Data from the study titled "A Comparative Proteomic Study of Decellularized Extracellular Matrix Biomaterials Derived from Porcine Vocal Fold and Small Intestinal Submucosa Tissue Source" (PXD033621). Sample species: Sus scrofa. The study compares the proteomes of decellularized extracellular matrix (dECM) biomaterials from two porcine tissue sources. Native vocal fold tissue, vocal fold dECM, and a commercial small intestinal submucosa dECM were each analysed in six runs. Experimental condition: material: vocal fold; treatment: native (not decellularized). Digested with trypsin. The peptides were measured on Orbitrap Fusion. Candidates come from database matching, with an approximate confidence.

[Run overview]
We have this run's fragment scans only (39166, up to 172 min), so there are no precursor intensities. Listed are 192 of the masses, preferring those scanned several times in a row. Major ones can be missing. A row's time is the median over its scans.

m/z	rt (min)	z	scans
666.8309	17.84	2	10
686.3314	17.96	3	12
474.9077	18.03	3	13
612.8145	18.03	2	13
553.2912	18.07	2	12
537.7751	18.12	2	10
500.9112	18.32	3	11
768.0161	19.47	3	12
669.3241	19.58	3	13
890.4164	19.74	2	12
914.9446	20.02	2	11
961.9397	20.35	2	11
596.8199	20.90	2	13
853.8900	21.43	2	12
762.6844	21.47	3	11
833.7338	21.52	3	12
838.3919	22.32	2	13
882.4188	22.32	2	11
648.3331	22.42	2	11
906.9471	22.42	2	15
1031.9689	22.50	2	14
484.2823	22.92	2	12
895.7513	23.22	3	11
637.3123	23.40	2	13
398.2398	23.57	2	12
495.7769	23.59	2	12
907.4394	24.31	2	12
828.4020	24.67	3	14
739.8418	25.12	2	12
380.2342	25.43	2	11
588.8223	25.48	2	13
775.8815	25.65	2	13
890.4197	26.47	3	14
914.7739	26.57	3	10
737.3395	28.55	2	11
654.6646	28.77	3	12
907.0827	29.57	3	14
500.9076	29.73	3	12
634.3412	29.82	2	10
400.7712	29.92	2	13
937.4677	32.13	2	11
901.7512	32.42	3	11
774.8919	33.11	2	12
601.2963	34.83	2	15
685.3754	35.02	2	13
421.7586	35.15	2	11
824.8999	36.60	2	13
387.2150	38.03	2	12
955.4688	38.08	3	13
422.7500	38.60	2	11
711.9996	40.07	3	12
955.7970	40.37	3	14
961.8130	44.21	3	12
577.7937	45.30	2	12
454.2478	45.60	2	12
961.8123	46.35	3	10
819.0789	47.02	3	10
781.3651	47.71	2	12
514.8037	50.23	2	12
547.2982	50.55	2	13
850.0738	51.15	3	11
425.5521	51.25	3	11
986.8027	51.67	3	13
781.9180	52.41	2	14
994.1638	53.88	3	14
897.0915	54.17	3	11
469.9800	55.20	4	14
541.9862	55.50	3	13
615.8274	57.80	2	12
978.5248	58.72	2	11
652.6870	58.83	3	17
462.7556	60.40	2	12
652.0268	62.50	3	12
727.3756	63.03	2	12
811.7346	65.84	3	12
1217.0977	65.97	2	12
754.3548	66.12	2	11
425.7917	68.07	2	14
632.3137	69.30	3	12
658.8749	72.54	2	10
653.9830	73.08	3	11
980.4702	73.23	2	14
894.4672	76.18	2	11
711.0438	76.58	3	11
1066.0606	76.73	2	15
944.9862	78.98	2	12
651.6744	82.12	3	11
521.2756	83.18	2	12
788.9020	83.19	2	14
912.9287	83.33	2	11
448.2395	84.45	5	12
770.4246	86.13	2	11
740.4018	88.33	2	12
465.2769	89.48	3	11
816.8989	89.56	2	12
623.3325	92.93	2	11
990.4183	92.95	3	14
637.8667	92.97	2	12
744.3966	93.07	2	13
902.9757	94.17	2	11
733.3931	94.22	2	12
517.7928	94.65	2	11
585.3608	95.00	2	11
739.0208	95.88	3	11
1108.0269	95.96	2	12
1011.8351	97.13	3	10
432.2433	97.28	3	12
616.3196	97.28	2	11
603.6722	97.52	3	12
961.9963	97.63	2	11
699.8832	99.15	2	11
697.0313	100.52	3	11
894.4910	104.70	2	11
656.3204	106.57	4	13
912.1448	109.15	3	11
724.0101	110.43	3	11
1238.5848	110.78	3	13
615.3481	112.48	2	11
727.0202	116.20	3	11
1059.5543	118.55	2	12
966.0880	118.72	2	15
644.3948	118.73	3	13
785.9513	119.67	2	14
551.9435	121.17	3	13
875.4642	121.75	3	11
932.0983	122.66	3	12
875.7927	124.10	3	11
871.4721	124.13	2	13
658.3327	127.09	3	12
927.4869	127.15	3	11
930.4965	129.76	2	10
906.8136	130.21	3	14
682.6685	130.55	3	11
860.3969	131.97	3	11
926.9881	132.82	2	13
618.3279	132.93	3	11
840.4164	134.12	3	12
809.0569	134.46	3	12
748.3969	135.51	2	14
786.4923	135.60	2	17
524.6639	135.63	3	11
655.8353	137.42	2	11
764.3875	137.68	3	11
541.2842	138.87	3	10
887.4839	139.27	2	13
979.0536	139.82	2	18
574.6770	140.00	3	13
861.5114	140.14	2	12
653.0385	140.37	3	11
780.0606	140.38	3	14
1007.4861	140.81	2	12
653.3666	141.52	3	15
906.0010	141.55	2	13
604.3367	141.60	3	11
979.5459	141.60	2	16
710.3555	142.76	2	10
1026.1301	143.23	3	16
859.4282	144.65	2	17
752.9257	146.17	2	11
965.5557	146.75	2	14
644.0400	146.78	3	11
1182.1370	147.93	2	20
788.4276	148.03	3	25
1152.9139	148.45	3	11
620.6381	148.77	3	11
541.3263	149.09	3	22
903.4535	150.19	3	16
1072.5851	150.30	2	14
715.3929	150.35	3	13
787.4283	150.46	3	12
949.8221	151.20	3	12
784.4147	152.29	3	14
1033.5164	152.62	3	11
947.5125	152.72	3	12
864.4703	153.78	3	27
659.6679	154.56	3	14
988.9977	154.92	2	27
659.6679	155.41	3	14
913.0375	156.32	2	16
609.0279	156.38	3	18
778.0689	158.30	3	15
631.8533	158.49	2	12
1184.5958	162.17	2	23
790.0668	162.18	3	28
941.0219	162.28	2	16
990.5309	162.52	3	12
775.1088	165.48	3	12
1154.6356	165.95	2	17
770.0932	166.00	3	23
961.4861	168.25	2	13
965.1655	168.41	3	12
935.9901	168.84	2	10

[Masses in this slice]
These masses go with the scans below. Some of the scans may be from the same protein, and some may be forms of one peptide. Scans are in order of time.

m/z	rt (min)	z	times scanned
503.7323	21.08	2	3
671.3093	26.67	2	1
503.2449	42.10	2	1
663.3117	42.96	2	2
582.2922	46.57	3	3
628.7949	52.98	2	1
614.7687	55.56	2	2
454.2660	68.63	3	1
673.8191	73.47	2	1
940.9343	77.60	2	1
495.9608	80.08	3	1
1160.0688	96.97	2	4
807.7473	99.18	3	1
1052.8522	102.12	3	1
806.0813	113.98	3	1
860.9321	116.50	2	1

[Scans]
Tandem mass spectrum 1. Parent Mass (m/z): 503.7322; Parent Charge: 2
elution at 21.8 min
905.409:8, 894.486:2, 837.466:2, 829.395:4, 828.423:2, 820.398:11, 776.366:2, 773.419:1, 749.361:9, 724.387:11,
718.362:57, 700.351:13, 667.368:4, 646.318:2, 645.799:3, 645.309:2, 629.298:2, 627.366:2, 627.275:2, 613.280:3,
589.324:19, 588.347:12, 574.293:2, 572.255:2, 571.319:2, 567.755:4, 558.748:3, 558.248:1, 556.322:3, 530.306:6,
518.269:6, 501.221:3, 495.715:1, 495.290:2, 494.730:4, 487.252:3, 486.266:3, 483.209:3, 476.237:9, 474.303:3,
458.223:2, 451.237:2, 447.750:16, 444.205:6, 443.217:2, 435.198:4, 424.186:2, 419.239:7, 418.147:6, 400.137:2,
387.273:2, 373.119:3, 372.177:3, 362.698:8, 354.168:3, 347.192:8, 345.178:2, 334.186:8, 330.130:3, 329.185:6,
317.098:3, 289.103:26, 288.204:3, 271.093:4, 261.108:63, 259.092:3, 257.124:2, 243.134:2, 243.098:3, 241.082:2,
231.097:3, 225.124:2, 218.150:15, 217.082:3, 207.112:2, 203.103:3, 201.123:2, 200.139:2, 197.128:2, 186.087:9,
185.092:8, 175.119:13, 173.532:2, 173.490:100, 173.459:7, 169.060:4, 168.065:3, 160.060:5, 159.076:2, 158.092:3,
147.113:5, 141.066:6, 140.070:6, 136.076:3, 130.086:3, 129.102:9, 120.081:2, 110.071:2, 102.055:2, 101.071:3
Putative peptide: none found
A peptide near this m/z would explain some peaks: ANAC(cm)NSVIR, 2+, precursor 503.24. Ions: 175.119: y1, 186.087: b2, 257.124: b3, 288.204: y2, 387.273: y3, 474.303: y4, 588.347: y5, 749.361: y6, 820.398: y7

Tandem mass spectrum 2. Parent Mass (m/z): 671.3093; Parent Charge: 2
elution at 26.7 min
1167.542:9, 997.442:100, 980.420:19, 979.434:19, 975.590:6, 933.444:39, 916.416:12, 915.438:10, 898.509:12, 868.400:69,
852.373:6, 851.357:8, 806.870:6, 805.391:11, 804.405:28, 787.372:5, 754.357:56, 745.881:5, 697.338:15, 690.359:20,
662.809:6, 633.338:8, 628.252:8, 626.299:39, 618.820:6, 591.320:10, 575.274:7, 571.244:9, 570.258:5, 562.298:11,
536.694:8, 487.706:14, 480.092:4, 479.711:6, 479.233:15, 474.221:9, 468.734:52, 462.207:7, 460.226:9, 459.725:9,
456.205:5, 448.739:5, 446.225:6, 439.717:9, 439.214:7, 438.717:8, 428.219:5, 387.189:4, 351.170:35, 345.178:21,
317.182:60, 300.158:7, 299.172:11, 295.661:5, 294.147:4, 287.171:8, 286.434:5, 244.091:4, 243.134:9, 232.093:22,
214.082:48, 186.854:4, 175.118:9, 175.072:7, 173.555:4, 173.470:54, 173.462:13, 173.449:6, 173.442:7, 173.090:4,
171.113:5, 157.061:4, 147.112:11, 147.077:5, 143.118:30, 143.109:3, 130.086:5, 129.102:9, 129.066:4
Putative peptide: SSGIENGAFQGM(ox)K
Probability: 99%
Source protein: Decorin (DCN, Q9XSD9)
Fragment assignments: 147.112: y1, 294.147: y2, 351.170: y3, 479.233: y4, 626.299: y5, 697.338: y6, 754.357: y7, 868.400: y8, 997.442: y9, 1167.542: y11, 175.072: b2, 232.093: b3, 345.178: b4, 474.221: b5, 129.102: y1-H2O, 130.086: y1-NH3, 287.171: y3-CH4SO, 462.207: y4-NH3, 562.298: y5-CH4SO, 633.338: y6-CH4SO, 690.359: y7-CH4SO, 804.405: y8-CH4SO, 933.444: y9-CH4SO, 979.434: y9-H2O, 980.420: y9-NH3, 575.274: y11-H2O^2, 157.061: b2-H2O, 214.082: b3-H2O, 456.205: b5-H2O, 570.258: b6-H2O, 628.252: b7-NH3, 147.077: a2, 317.182: a4, 446.225: a5, 129.066: int. GA, 143.118: int. GI-CO, 171.113: int. GI, 243.134: int. IE, 244.091: int. EN, 300.158: int. GIE, 387.189: int. SGIE

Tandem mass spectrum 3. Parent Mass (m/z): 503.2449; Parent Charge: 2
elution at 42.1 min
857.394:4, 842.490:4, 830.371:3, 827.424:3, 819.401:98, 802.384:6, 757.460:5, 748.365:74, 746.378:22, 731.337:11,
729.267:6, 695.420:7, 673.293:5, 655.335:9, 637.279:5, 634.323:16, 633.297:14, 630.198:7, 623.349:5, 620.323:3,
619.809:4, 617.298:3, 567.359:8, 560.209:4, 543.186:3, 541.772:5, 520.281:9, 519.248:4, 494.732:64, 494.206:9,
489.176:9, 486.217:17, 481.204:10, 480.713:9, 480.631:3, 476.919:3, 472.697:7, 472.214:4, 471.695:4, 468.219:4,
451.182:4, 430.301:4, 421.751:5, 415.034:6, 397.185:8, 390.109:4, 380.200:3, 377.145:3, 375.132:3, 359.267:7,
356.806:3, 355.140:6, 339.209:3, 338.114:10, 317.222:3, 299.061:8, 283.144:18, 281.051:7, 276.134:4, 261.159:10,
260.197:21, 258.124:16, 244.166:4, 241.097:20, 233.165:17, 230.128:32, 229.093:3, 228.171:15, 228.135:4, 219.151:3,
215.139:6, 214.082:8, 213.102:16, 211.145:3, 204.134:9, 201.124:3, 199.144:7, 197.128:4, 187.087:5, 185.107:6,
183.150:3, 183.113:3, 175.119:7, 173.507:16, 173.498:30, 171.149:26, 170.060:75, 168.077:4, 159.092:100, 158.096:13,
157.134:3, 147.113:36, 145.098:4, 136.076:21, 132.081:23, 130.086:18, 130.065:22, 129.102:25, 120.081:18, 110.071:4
Putative peptide: WANNC(cm)VLK
Probability: 99%
Source protein: Cysteine rich secretory protein 3 (CRISP3, A0A8D1PUK4)
Fragment assignments: 147.113: y1, 260.197: y2, 359.267: y3, 520.281: y4, 634.323: y5, 748.365: y6, 819.401: y7, 258.124: b2, 129.102: y1-H2O, 130.086: y1-NH3, 617.298: y5-NH3, 731.337: y6-NH3, 802.384: y7-NH3, 355.140: b3-NH3, 630.198: b5-NH3, 729.267: b6-NH3, 230.128: a2, 494.732: p-NH3^2, 229.093: int. NN, 375.132: int. NC(cm)V, 390.109: int. NNC(cm), 489.176: int. NNC(cm)V, 159.092: immonium W

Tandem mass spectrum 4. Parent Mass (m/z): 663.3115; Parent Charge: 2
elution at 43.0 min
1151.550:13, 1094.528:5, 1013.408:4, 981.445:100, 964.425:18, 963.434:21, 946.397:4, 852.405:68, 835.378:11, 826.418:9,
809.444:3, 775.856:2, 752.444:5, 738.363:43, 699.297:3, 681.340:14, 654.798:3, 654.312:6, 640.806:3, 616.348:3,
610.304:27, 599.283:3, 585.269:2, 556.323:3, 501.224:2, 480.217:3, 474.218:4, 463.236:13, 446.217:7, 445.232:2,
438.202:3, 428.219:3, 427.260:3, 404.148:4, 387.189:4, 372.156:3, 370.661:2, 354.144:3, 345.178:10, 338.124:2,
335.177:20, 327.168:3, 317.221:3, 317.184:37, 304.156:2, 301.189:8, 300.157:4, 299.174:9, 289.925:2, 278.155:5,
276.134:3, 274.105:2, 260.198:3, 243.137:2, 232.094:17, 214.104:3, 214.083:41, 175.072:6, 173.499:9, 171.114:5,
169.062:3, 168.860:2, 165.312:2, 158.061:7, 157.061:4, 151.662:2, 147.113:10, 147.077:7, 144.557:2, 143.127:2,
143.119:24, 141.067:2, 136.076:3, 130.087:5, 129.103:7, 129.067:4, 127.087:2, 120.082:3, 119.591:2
Relative to scan 2, this peptide measures about 16.00 Da lighter. Recurring here: scan 2's b2, b3, b4, b5 and y1. Moved by the same mass: scan 2's y2 to 278.155, y3 to 335.177, y4 to 463.236, y5 to 610.304, y6 to 681.340.
Putative peptide: SSGIENGAFQGMK
Probability: 99%
Source protein: Decorin (DCN, Q9XSD9)
Fragment assignments: 147.113: y1, 278.155: y2, 335.177: y3, 463.236: y4, 610.304: y5, 681.340: y6, 738.363: y7, 852.405: y8, 981.445: y9, 1094.528: y10, 1151.550: y11, 175.072: b2, 232.094: b3, 345.178: b4, 474.218: b5, 129.103: y1-H2O, 130.087: y1-NH3, 835.378: y8-NH3, 963.434: y9-H2O, 964.425: y9-NH3, 157.061: b2-H2O, 214.083: b3-H2O, 327.168: b4-H2O, 699.297: b8-NH3, 147.077: a2, 317.184: a4, 654.312: p-H2O^2, 654.798: p-NH3^2, 129.067: int. GA, 143.119: int. GI-CO, 171.114: int. GI, 276.134: int. FQ, 300.157: int. GIE, 372.156: int. ENGA, 387.189: int. SGIE, 120.082: immonium F

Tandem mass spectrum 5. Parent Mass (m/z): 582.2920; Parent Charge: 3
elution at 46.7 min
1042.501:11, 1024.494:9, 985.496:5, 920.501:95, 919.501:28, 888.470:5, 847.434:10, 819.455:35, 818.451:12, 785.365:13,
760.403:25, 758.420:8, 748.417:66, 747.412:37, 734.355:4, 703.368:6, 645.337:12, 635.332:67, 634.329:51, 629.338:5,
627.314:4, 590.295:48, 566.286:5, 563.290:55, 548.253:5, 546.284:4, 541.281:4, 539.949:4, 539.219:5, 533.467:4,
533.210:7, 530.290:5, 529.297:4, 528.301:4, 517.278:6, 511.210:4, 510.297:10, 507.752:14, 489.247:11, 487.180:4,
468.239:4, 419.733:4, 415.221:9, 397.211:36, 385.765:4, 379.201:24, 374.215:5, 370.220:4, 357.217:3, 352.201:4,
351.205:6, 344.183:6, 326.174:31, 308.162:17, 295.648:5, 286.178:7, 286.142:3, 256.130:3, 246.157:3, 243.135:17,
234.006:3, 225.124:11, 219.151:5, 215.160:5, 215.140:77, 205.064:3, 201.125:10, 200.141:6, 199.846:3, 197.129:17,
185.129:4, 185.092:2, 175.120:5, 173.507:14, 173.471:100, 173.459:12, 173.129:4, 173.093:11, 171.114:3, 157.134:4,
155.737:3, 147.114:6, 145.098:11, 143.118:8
Putative peptide: VFSHQADLSGITDQAR
Probability: 90%
Source protein: Serpin domain-containing protein (A0A8D0S8K0)
Fragment assignments: 175.120: y1, 246.157: y2, 374.215: y3, 489.247: y4, 590.295: y5, 295.648: y5^2, 703.368: y6, 760.403: y7, 847.434: y8, 785.365: b7, 985.496: b9, 1042.501: b10, 415.221: y8-H2O^2, 1024.494: b10-H2O, 219.151: a2
Apparently also in the isolation window: EITALAPSTMK, 2+, precursor 581.31. Ions: 147.114: y1, 243.135: b2, 344.183: b3, 379.201: y3, 563.290: y5, 634.329: y6, 747.412: y7, 818.451: y8, 919.501: y9

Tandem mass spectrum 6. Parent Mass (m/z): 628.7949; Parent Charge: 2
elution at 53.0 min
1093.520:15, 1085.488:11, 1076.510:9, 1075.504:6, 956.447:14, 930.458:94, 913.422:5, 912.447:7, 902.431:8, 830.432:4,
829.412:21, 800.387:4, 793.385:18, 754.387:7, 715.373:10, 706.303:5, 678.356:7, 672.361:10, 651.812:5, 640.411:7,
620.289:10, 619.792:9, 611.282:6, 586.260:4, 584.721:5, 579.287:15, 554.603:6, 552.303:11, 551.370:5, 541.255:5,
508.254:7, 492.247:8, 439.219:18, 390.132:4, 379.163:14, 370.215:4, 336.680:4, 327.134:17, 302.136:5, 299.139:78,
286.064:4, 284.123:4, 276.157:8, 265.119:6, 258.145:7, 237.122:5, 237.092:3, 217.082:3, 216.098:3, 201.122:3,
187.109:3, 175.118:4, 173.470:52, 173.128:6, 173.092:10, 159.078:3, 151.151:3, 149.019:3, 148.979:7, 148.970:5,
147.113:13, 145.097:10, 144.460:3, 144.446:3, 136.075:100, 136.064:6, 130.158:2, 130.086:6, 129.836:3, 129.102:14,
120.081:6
Putative peptide: YYTNYLYEK
Probability: 99%
Source protein: GTPase, IMAP family member 4 (GIMAP4, A0A8D0I2N2)
Fragment assignments: 147.113: y1, 276.157: y2, 439.219: y3, 552.303: y4, 715.373: y5, 829.412: y6, 930.458: y7, 1093.520: y8, 327.134: b2, 129.102: y1-H2O, 130.086: y1-NH3, 258.145: y2-H2O, 912.447: y7-H2O, 1075.504: y8-H2O, 299.139: a2, 619.792: p-H2O^2, 620.289: p-NH3^2, 216.098: int. TN, 237.122: int. YT-CO, 265.119: int. YT, 379.163: int. YTN, 492.247: int. TNYL, 136.075: immonium Y
Apparently also in the isolation window: TAEYDVAFGER, 2+, precursor 629.29. Ions: 173.092: b2, 175.118: y1, 302.136: b3, 508.254: y4, 579.287: y5, 678.356: y6, 793.385: y7, 956.447: y8, 1085.488: y9

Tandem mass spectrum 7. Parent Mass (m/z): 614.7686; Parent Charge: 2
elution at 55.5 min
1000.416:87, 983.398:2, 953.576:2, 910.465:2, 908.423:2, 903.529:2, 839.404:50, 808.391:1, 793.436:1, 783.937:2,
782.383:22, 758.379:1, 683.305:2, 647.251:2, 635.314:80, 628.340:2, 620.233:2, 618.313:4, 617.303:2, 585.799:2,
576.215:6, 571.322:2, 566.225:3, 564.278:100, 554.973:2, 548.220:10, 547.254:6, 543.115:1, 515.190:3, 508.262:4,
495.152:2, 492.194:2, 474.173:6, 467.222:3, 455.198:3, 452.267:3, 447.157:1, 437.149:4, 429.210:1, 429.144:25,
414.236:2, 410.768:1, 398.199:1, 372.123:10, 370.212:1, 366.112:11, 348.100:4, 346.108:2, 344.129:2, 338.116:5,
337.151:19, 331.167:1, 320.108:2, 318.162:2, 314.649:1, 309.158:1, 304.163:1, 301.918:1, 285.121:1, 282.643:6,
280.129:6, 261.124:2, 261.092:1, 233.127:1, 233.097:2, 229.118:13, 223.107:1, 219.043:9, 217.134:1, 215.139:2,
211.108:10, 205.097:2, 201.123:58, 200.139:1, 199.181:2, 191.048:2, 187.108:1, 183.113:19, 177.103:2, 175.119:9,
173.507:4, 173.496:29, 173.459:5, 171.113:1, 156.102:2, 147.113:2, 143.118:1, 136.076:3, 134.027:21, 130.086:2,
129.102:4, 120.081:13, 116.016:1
Putative peptide: EVC(cm)GFAPYER
Probability: 99%
Source protein: 60S ribosomal protein L36 (RPL36, A0A4X1VRZ2)
Fragment assignments: 175.119: y1, 304.163: y2, 467.222: y3, 564.278: y4, 635.314: y5, 318.162: y5^2, 782.383: y6, 839.404: y7, 1000.416: y8, 229.118: b2, 447.157: b4, 547.254: y4-NH3, 617.303: y5-H2O, 309.158: y5-H2O^2, 983.398: y8-NH3, 211.108: b2-H2O, 372.123: b3-H2O, 429.144: b4-H2O, 576.215: b5-H2O, 647.251: b6-H2O, 201.123: a2, 177.103: int. GF-CO, 191.048: int. C(cm)G-CO, 205.097: int. GF, 219.043: int. C(cm)G, 233.097: int. VC(cm)-CO, 233.127: int. PY-CO, 261.092: int. VC(cm), 261.124: int. PY, 366.112: int. C(cm)GF, 437.149: int. C(cm)GFA, 120.081: immonium F, 136.076: immonium Y

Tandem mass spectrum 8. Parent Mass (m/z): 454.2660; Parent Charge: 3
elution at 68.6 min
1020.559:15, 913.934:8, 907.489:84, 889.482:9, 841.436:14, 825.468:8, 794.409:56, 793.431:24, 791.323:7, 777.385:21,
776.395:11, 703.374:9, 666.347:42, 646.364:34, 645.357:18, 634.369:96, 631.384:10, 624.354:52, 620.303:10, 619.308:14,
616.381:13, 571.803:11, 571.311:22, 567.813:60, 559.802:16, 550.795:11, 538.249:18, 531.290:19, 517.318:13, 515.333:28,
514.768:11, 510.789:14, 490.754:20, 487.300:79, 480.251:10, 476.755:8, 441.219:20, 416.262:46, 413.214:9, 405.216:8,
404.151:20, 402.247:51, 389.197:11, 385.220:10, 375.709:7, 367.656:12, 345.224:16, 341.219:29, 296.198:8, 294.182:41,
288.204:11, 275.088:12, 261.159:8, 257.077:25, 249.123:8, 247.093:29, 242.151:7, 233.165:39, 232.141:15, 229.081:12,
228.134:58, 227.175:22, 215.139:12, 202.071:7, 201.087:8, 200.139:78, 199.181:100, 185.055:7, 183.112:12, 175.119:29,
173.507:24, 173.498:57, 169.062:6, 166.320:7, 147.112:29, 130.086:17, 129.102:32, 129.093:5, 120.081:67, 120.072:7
Putative peptide: LLNLLQKDEFK
Probability: 99%
Source protein: Sepiapterin reductase (SPR, A0A480ZCU6)
Fragment assignments: 147.112: y1, 294.182: y2, 538.249: y4, 666.347: y5, 794.409: y6, 907.489: y7, 510.789: y8^2, 567.813: y9^2, 624.354: y10^2, 227.175: b2, 341.219: b3, 129.102: y1-H2O, 130.086: y1-NH3, 405.216: y3-H2O, 776.395: y6-H2O, 777.385: y6-NH3, 389.197: y6-NH3^2, 889.482: y7-H2O, 199.181: a2, 120.081: immonium F

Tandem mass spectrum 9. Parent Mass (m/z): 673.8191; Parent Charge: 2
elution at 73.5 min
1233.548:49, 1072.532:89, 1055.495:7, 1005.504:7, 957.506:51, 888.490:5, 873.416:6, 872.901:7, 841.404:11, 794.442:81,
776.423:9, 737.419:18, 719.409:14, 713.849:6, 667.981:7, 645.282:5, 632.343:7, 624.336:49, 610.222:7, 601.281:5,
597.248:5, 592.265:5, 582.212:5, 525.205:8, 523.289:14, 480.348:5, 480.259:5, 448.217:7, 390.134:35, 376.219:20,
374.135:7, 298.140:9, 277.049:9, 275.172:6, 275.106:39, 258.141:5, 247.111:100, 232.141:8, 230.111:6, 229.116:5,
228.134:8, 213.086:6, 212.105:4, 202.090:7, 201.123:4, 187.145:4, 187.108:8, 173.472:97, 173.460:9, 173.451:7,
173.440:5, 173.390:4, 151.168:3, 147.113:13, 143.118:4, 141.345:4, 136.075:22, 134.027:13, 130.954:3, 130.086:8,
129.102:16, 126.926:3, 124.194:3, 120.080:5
Putative peptide: IC(cm)DYGLTFTQK
Probability: 99%
Source protein: a variant or close relative of Non-selective voltage-gated ion channel VDAC3 (VDAC3, Q29380)
Fragment assignments: 147.113: y1, 275.172: y2, 376.219: y3, 523.289: y4, 624.336: y5, 737.419: y6, 794.442: y7, 957.506: y8, 1072.532: y9, 1233.548: y10, 275.106: b2, 390.134: b3, 610.222: b5, 129.102: y1-H2O, 130.086: y1-NH3, 719.409: y6-H2O, 247.111: a2, 277.049: int. C(cm)D, 120.080: immonium F, 136.075: immonium Y

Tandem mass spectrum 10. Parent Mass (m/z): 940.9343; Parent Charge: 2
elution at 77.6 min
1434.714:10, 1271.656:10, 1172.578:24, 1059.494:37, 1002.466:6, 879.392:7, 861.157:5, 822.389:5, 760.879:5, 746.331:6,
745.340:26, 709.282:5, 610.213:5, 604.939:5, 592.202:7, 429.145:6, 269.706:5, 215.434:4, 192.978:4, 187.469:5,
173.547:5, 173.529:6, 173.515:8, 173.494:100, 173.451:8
Putative peptide: EC(cm)GVYVIGGSIPEEDAGK
Probability: 90%
Source protein: Omega-amidase NIT2 (A0A8D1E837)
Fragment assignments: 745.340: y7, 1002.466: y10, 1059.494: y11, 1172.578: y12, 1271.656: y13, 1434.714: y14, 610.213: b5, 709.282: b6, 879.392: b8, 429.145: b4-H2O, 592.202: b5-H2O

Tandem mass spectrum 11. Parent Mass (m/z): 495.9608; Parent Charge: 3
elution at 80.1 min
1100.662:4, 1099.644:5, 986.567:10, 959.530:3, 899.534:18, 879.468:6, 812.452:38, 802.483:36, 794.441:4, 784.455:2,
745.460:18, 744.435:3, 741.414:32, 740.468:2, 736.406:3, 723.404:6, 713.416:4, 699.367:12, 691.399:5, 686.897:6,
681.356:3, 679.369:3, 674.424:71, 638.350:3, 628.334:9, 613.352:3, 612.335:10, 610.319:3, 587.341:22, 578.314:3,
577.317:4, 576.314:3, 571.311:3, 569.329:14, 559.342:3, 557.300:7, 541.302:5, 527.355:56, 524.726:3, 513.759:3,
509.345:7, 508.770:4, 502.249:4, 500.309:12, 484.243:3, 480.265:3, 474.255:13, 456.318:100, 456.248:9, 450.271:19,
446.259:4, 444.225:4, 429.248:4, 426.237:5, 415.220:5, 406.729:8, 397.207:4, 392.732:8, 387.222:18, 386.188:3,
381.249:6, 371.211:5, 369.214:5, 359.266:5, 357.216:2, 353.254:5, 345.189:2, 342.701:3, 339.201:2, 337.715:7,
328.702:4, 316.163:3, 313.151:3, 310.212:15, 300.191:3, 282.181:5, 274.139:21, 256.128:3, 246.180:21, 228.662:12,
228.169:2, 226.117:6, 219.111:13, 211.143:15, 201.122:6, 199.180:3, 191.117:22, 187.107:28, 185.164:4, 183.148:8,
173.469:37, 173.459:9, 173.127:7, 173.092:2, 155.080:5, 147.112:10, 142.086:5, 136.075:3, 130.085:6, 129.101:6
Putative peptide: ISK(cm)ISPGAFAPLVK
Probability: 75%
Source protein: Decorin (DCN, Q9XSD9), if the peptide is right
Fragment assignments: 147.112: y1, 246.180: y2, 359.266: y3, 456.318: y4, 228.662: y4^2, 527.355: y5, 674.424: y6, 337.715: y6^2, 745.460: y7, 802.483: y8, 899.534: y9, 450.271: y9^2, 986.567: y10, 1099.644: y11, 686.897: y13^2, 201.122: b2, 387.222: b3, 500.309: b4, 587.341: b5, 342.701: b6^2, 741.414: b7, 371.211: b7^2, 812.452: b8, 406.729: b8^2, 480.265: b9^2, 129.101: y1-H2O, 130.085: y1-NH3, 228.169: y2-H2O, 369.214: b3-H2O, 569.329: b5-H2O, 723.404: b7-H2O, 794.441: b8-H2O, 612.335: b12-NH3^2, 173.127: a2, 559.342: a5, 713.416: a7, 784.455: a8, 155.080: int. PG, 183.148: int. PL-CO, 191.117: int. AF-CO, 211.143: int. PL, 219.111: int. AF, 226.117: int. PGA, 256.128: int. SK(cm)-H2O, 274.139: int. SK(cm), 282.181: int. APL, 300.191: int. K(cm)I, 310.212: int. PLV, 313.151: int. SPGA, 316.163: int. FAP, 381.249: int. APLV, 429.248: int. FAPL, 444.225: int. PGAFA, 474.255: int. SK(cm)IS

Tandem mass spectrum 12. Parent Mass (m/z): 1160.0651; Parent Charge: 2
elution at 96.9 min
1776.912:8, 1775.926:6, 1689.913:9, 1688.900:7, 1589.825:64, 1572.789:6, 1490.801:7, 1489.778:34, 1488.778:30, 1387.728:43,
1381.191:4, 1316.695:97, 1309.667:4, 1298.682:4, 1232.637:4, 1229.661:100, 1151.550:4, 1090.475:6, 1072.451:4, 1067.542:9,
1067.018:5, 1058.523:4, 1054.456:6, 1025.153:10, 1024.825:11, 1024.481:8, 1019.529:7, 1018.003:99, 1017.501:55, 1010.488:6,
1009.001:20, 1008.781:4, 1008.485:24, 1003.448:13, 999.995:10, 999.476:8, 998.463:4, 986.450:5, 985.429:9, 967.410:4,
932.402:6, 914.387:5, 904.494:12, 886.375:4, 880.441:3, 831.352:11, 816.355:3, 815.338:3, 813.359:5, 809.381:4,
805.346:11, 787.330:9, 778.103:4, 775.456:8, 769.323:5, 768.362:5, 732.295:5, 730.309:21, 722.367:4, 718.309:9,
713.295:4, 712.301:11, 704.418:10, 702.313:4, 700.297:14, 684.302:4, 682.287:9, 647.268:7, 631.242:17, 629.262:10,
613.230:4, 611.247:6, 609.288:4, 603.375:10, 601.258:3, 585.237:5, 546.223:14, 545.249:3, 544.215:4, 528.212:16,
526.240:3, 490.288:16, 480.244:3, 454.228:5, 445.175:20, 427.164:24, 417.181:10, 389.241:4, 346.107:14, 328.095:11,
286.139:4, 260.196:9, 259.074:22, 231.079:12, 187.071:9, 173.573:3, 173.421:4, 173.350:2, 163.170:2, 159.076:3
Putative peptide: GEVPC(cm)SVTTASPLDEATLTELK
Probability: 99%
Source protein: ATP synthase peripheral stalk subunit OSCP, mitochondrial (ATP5PO, Q2EN81)
Fragment assignments: 260.196: y2, 389.241: y3, 490.288: y4, 603.375: y5, 704.418: y6, 775.456: y7, 904.494: y8, 1019.529: y9, 1229.661: y11, 1316.695: y12, 1387.728: y13, 1488.778: y14, 1589.825: y15, 1688.900: y16, 1775.926: y17, 1017.501: y19^2, 187.071: b2, 286.139: b3, 544.215: b5, 631.242: b6, 730.309: b7, 831.352: b8, 932.402: b9, 1003.448: b10, 1090.475: b11, 1298.682: y12-H2O, 1572.789: y15-NH3, 1008.485: y19-H2O^2, 1009.001: y19-NH3^2, 1058.523: y20-NH3^2, 613.230: b6-H2O, 712.301: b7-H2O, 914.387: b9-H2O, 985.429: b10-H2O, 1072.451: b11-H2O, 159.076: a2, 702.313: a7, 1151.550: p-NH3^2, 231.079: int. PC(cm)-CO, 259.074: int. PC(cm), 328.095: int. PC(cm)S-H2O, 346.107: int. PC(cm)S, 445.175: int. VPC(cm)S, 546.223: int. PC(cm)SVT, 647.268: int. PC(cm)SVTT, 1018.003: y19^2 iso1, 1489.778: y14 iso1, 1689.913: y16 iso1

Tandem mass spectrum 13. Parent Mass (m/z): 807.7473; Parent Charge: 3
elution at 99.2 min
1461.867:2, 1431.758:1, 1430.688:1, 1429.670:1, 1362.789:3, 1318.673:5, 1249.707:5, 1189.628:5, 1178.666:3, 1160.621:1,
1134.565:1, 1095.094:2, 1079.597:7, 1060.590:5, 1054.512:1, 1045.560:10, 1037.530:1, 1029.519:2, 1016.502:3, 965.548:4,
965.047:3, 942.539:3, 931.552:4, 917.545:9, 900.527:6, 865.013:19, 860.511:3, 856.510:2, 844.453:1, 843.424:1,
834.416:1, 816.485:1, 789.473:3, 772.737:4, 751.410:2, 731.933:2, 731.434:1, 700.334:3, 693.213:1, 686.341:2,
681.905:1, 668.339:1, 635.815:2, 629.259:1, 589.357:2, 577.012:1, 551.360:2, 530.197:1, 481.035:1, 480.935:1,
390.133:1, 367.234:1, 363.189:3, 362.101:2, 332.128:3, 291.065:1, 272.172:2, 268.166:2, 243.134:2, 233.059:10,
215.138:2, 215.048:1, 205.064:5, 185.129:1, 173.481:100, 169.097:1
Putative peptide: C(cm)AVC(cm)EAPAVVIAVHSQTIQIPR
Probability: 99%
Source protein: Collagen type IV alpha 5 chain (COL4A5, A0A8D1DQ83)
Fragment assignments: 272.172: y2, 942.539: y8, 1079.597: y9, 1178.666: y10, 1249.707: y11, 1362.789: y12, 681.905: y12^2, 1461.867: y13, 731.434: y13^2, 816.485: y15^2, 865.013: y16^2, 900.527: y17^2, 965.047: y18^2, 1045.560: y19^2, 1095.094: y20^2, 233.059: b2, 332.128: b3, 215.048: b2-H2O, 205.064: a2, 268.166: int. PAV, 362.101: int. C(cm)EA, 367.234: int. PAVV, 390.133: int. VC(cm)E, 551.360: int. PAVVIA, 731.933: y13^2 iso1, 965.548: y18^2 iso1

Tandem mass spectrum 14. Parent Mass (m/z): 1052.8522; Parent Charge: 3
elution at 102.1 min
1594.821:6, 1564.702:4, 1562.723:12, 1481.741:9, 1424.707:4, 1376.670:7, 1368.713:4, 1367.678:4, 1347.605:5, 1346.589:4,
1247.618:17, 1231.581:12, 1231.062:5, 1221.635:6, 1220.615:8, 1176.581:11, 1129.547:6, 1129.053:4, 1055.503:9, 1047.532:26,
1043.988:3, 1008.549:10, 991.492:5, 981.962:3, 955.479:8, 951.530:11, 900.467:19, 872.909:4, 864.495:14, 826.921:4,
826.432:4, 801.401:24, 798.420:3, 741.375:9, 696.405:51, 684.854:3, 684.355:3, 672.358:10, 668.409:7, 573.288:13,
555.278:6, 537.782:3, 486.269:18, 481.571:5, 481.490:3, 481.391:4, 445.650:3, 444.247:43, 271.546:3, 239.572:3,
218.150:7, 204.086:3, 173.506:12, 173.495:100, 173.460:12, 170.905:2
Putative peptide: RSLEPLPASGPDFGGLGEEAEFVEVEPEAK
Probability: 99%
Source protein: Sorting and assembly machinery component 50 homolog (PARVB, A0A8D0P6G2)
Fragment assignments: 218.150: y2, 444.247: y4, 573.288: y5, 672.358: y6, 801.401: y7, 900.467: y8, 1047.532: y9, 1176.581: y10, 1247.618: y11, 1376.670: y12, 1562.723: y14, 1231.062: y24^2, 486.269: b4, 696.405: b6, 864.495: b8, 951.530: b9, 1008.549: b10, 684.355: b13^2, 1424.707: b14, 1481.741: b15, 741.375: b15^2, 1594.821: b16, 826.432: b17^2, 955.479: b19^2, 1055.503: b21^2, 1129.053: b22^2, 555.278: y5-H2O, 668.409: a6, 684.854: b13^2 iso1, 1129.547: b22^2 iso1

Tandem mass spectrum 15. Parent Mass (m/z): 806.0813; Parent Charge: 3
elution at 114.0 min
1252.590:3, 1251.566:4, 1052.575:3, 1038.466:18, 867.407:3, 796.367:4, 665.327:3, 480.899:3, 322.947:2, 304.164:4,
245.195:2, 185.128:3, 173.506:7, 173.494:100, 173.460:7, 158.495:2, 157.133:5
Putative peptide: ALSQPSNLLQLNVGNAMFVDER
Probability: 90%
Source protein: Serpin domain-containing protein (A0A8D0S8K0)
Fragment assignments: 304.164: y2, 665.327: y5, 796.367: y6, 867.407: y7, 1038.466: y9, 1251.566: y11, 185.128: b2, 1052.575: b10, 157.133: a2

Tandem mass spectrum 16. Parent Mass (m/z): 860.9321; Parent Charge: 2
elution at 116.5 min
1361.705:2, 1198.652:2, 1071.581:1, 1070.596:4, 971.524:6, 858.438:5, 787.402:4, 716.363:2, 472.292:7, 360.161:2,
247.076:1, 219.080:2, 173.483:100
Putative peptide: DMIYQVLAAEDPSLR
Probability: 99%
Source protein: Sepiapterin reductase (SPR, A0A480ZCU6)
Fragment assignments: 472.292: y4, 716.363: y6, 787.402: y7, 858.438: y8, 971.524: y9, 1070.596: y10, 1198.652: y11, 1361.705: y12, 247.076: b2, 360.161: b3, 219.080: a2

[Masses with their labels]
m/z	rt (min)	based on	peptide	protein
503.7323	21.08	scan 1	unlabelled	-
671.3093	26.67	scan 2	SSGIENGAFQGM(ox)K	DCN
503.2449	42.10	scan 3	WANNC(cm)VLK	CRISP3
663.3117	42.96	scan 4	SSGIENGAFQGMK	DCN
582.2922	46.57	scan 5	VFSHQADLSGITDQAR	Serpin domain-containing protein (A0A8D0S8K0)
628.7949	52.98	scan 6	YYTNYLYEK	GIMAP4
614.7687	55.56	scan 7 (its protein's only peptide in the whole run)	EVC(cm)GFAPYER	RPL36 (rests on one peptide)
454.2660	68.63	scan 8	LLNLLQKDEFK	SPR
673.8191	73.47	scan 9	IC(cm)DYGLTFTQK	a variant or close relative of VDAC3
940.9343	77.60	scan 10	EC(cm)GVYVIGGSIPEEDAGK	Omega-amidase NIT2 (A0A8D1E837)
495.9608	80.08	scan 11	ISK(cm)ISPGAFAPLVK (uncertain)	DCN, if the peptide is right
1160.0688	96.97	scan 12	GEVPC(cm)SVTTASPLDEATLTELK	ATP5PO
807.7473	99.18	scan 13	C(cm)AVC(cm)EAPAVVIAVHSQTIQIPR	COL4A5
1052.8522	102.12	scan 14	RSLEPLPASGPDFGGLGEEAEFVEVEPEAK	PARVB
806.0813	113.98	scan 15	ALSQPSNLLQLNVGNAMFVDER	Serpin domain-containing protein (A0A8D0S8K0)
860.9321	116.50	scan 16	DMIYQVLAAEDPSLR	SPR

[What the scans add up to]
- Scans 5 and 15: 2 peptides of Serpin domain-containing protein (A0A8D0S8K0). These scans cover residues 177-198 and 387-402 of its 471 residues.
- Scans 8 and 16: 2 peptides of Sepiapterin reductase (SPR, A0A480ZCU6). These scans cover residues 184-198 and 247-257 of its 266 residues.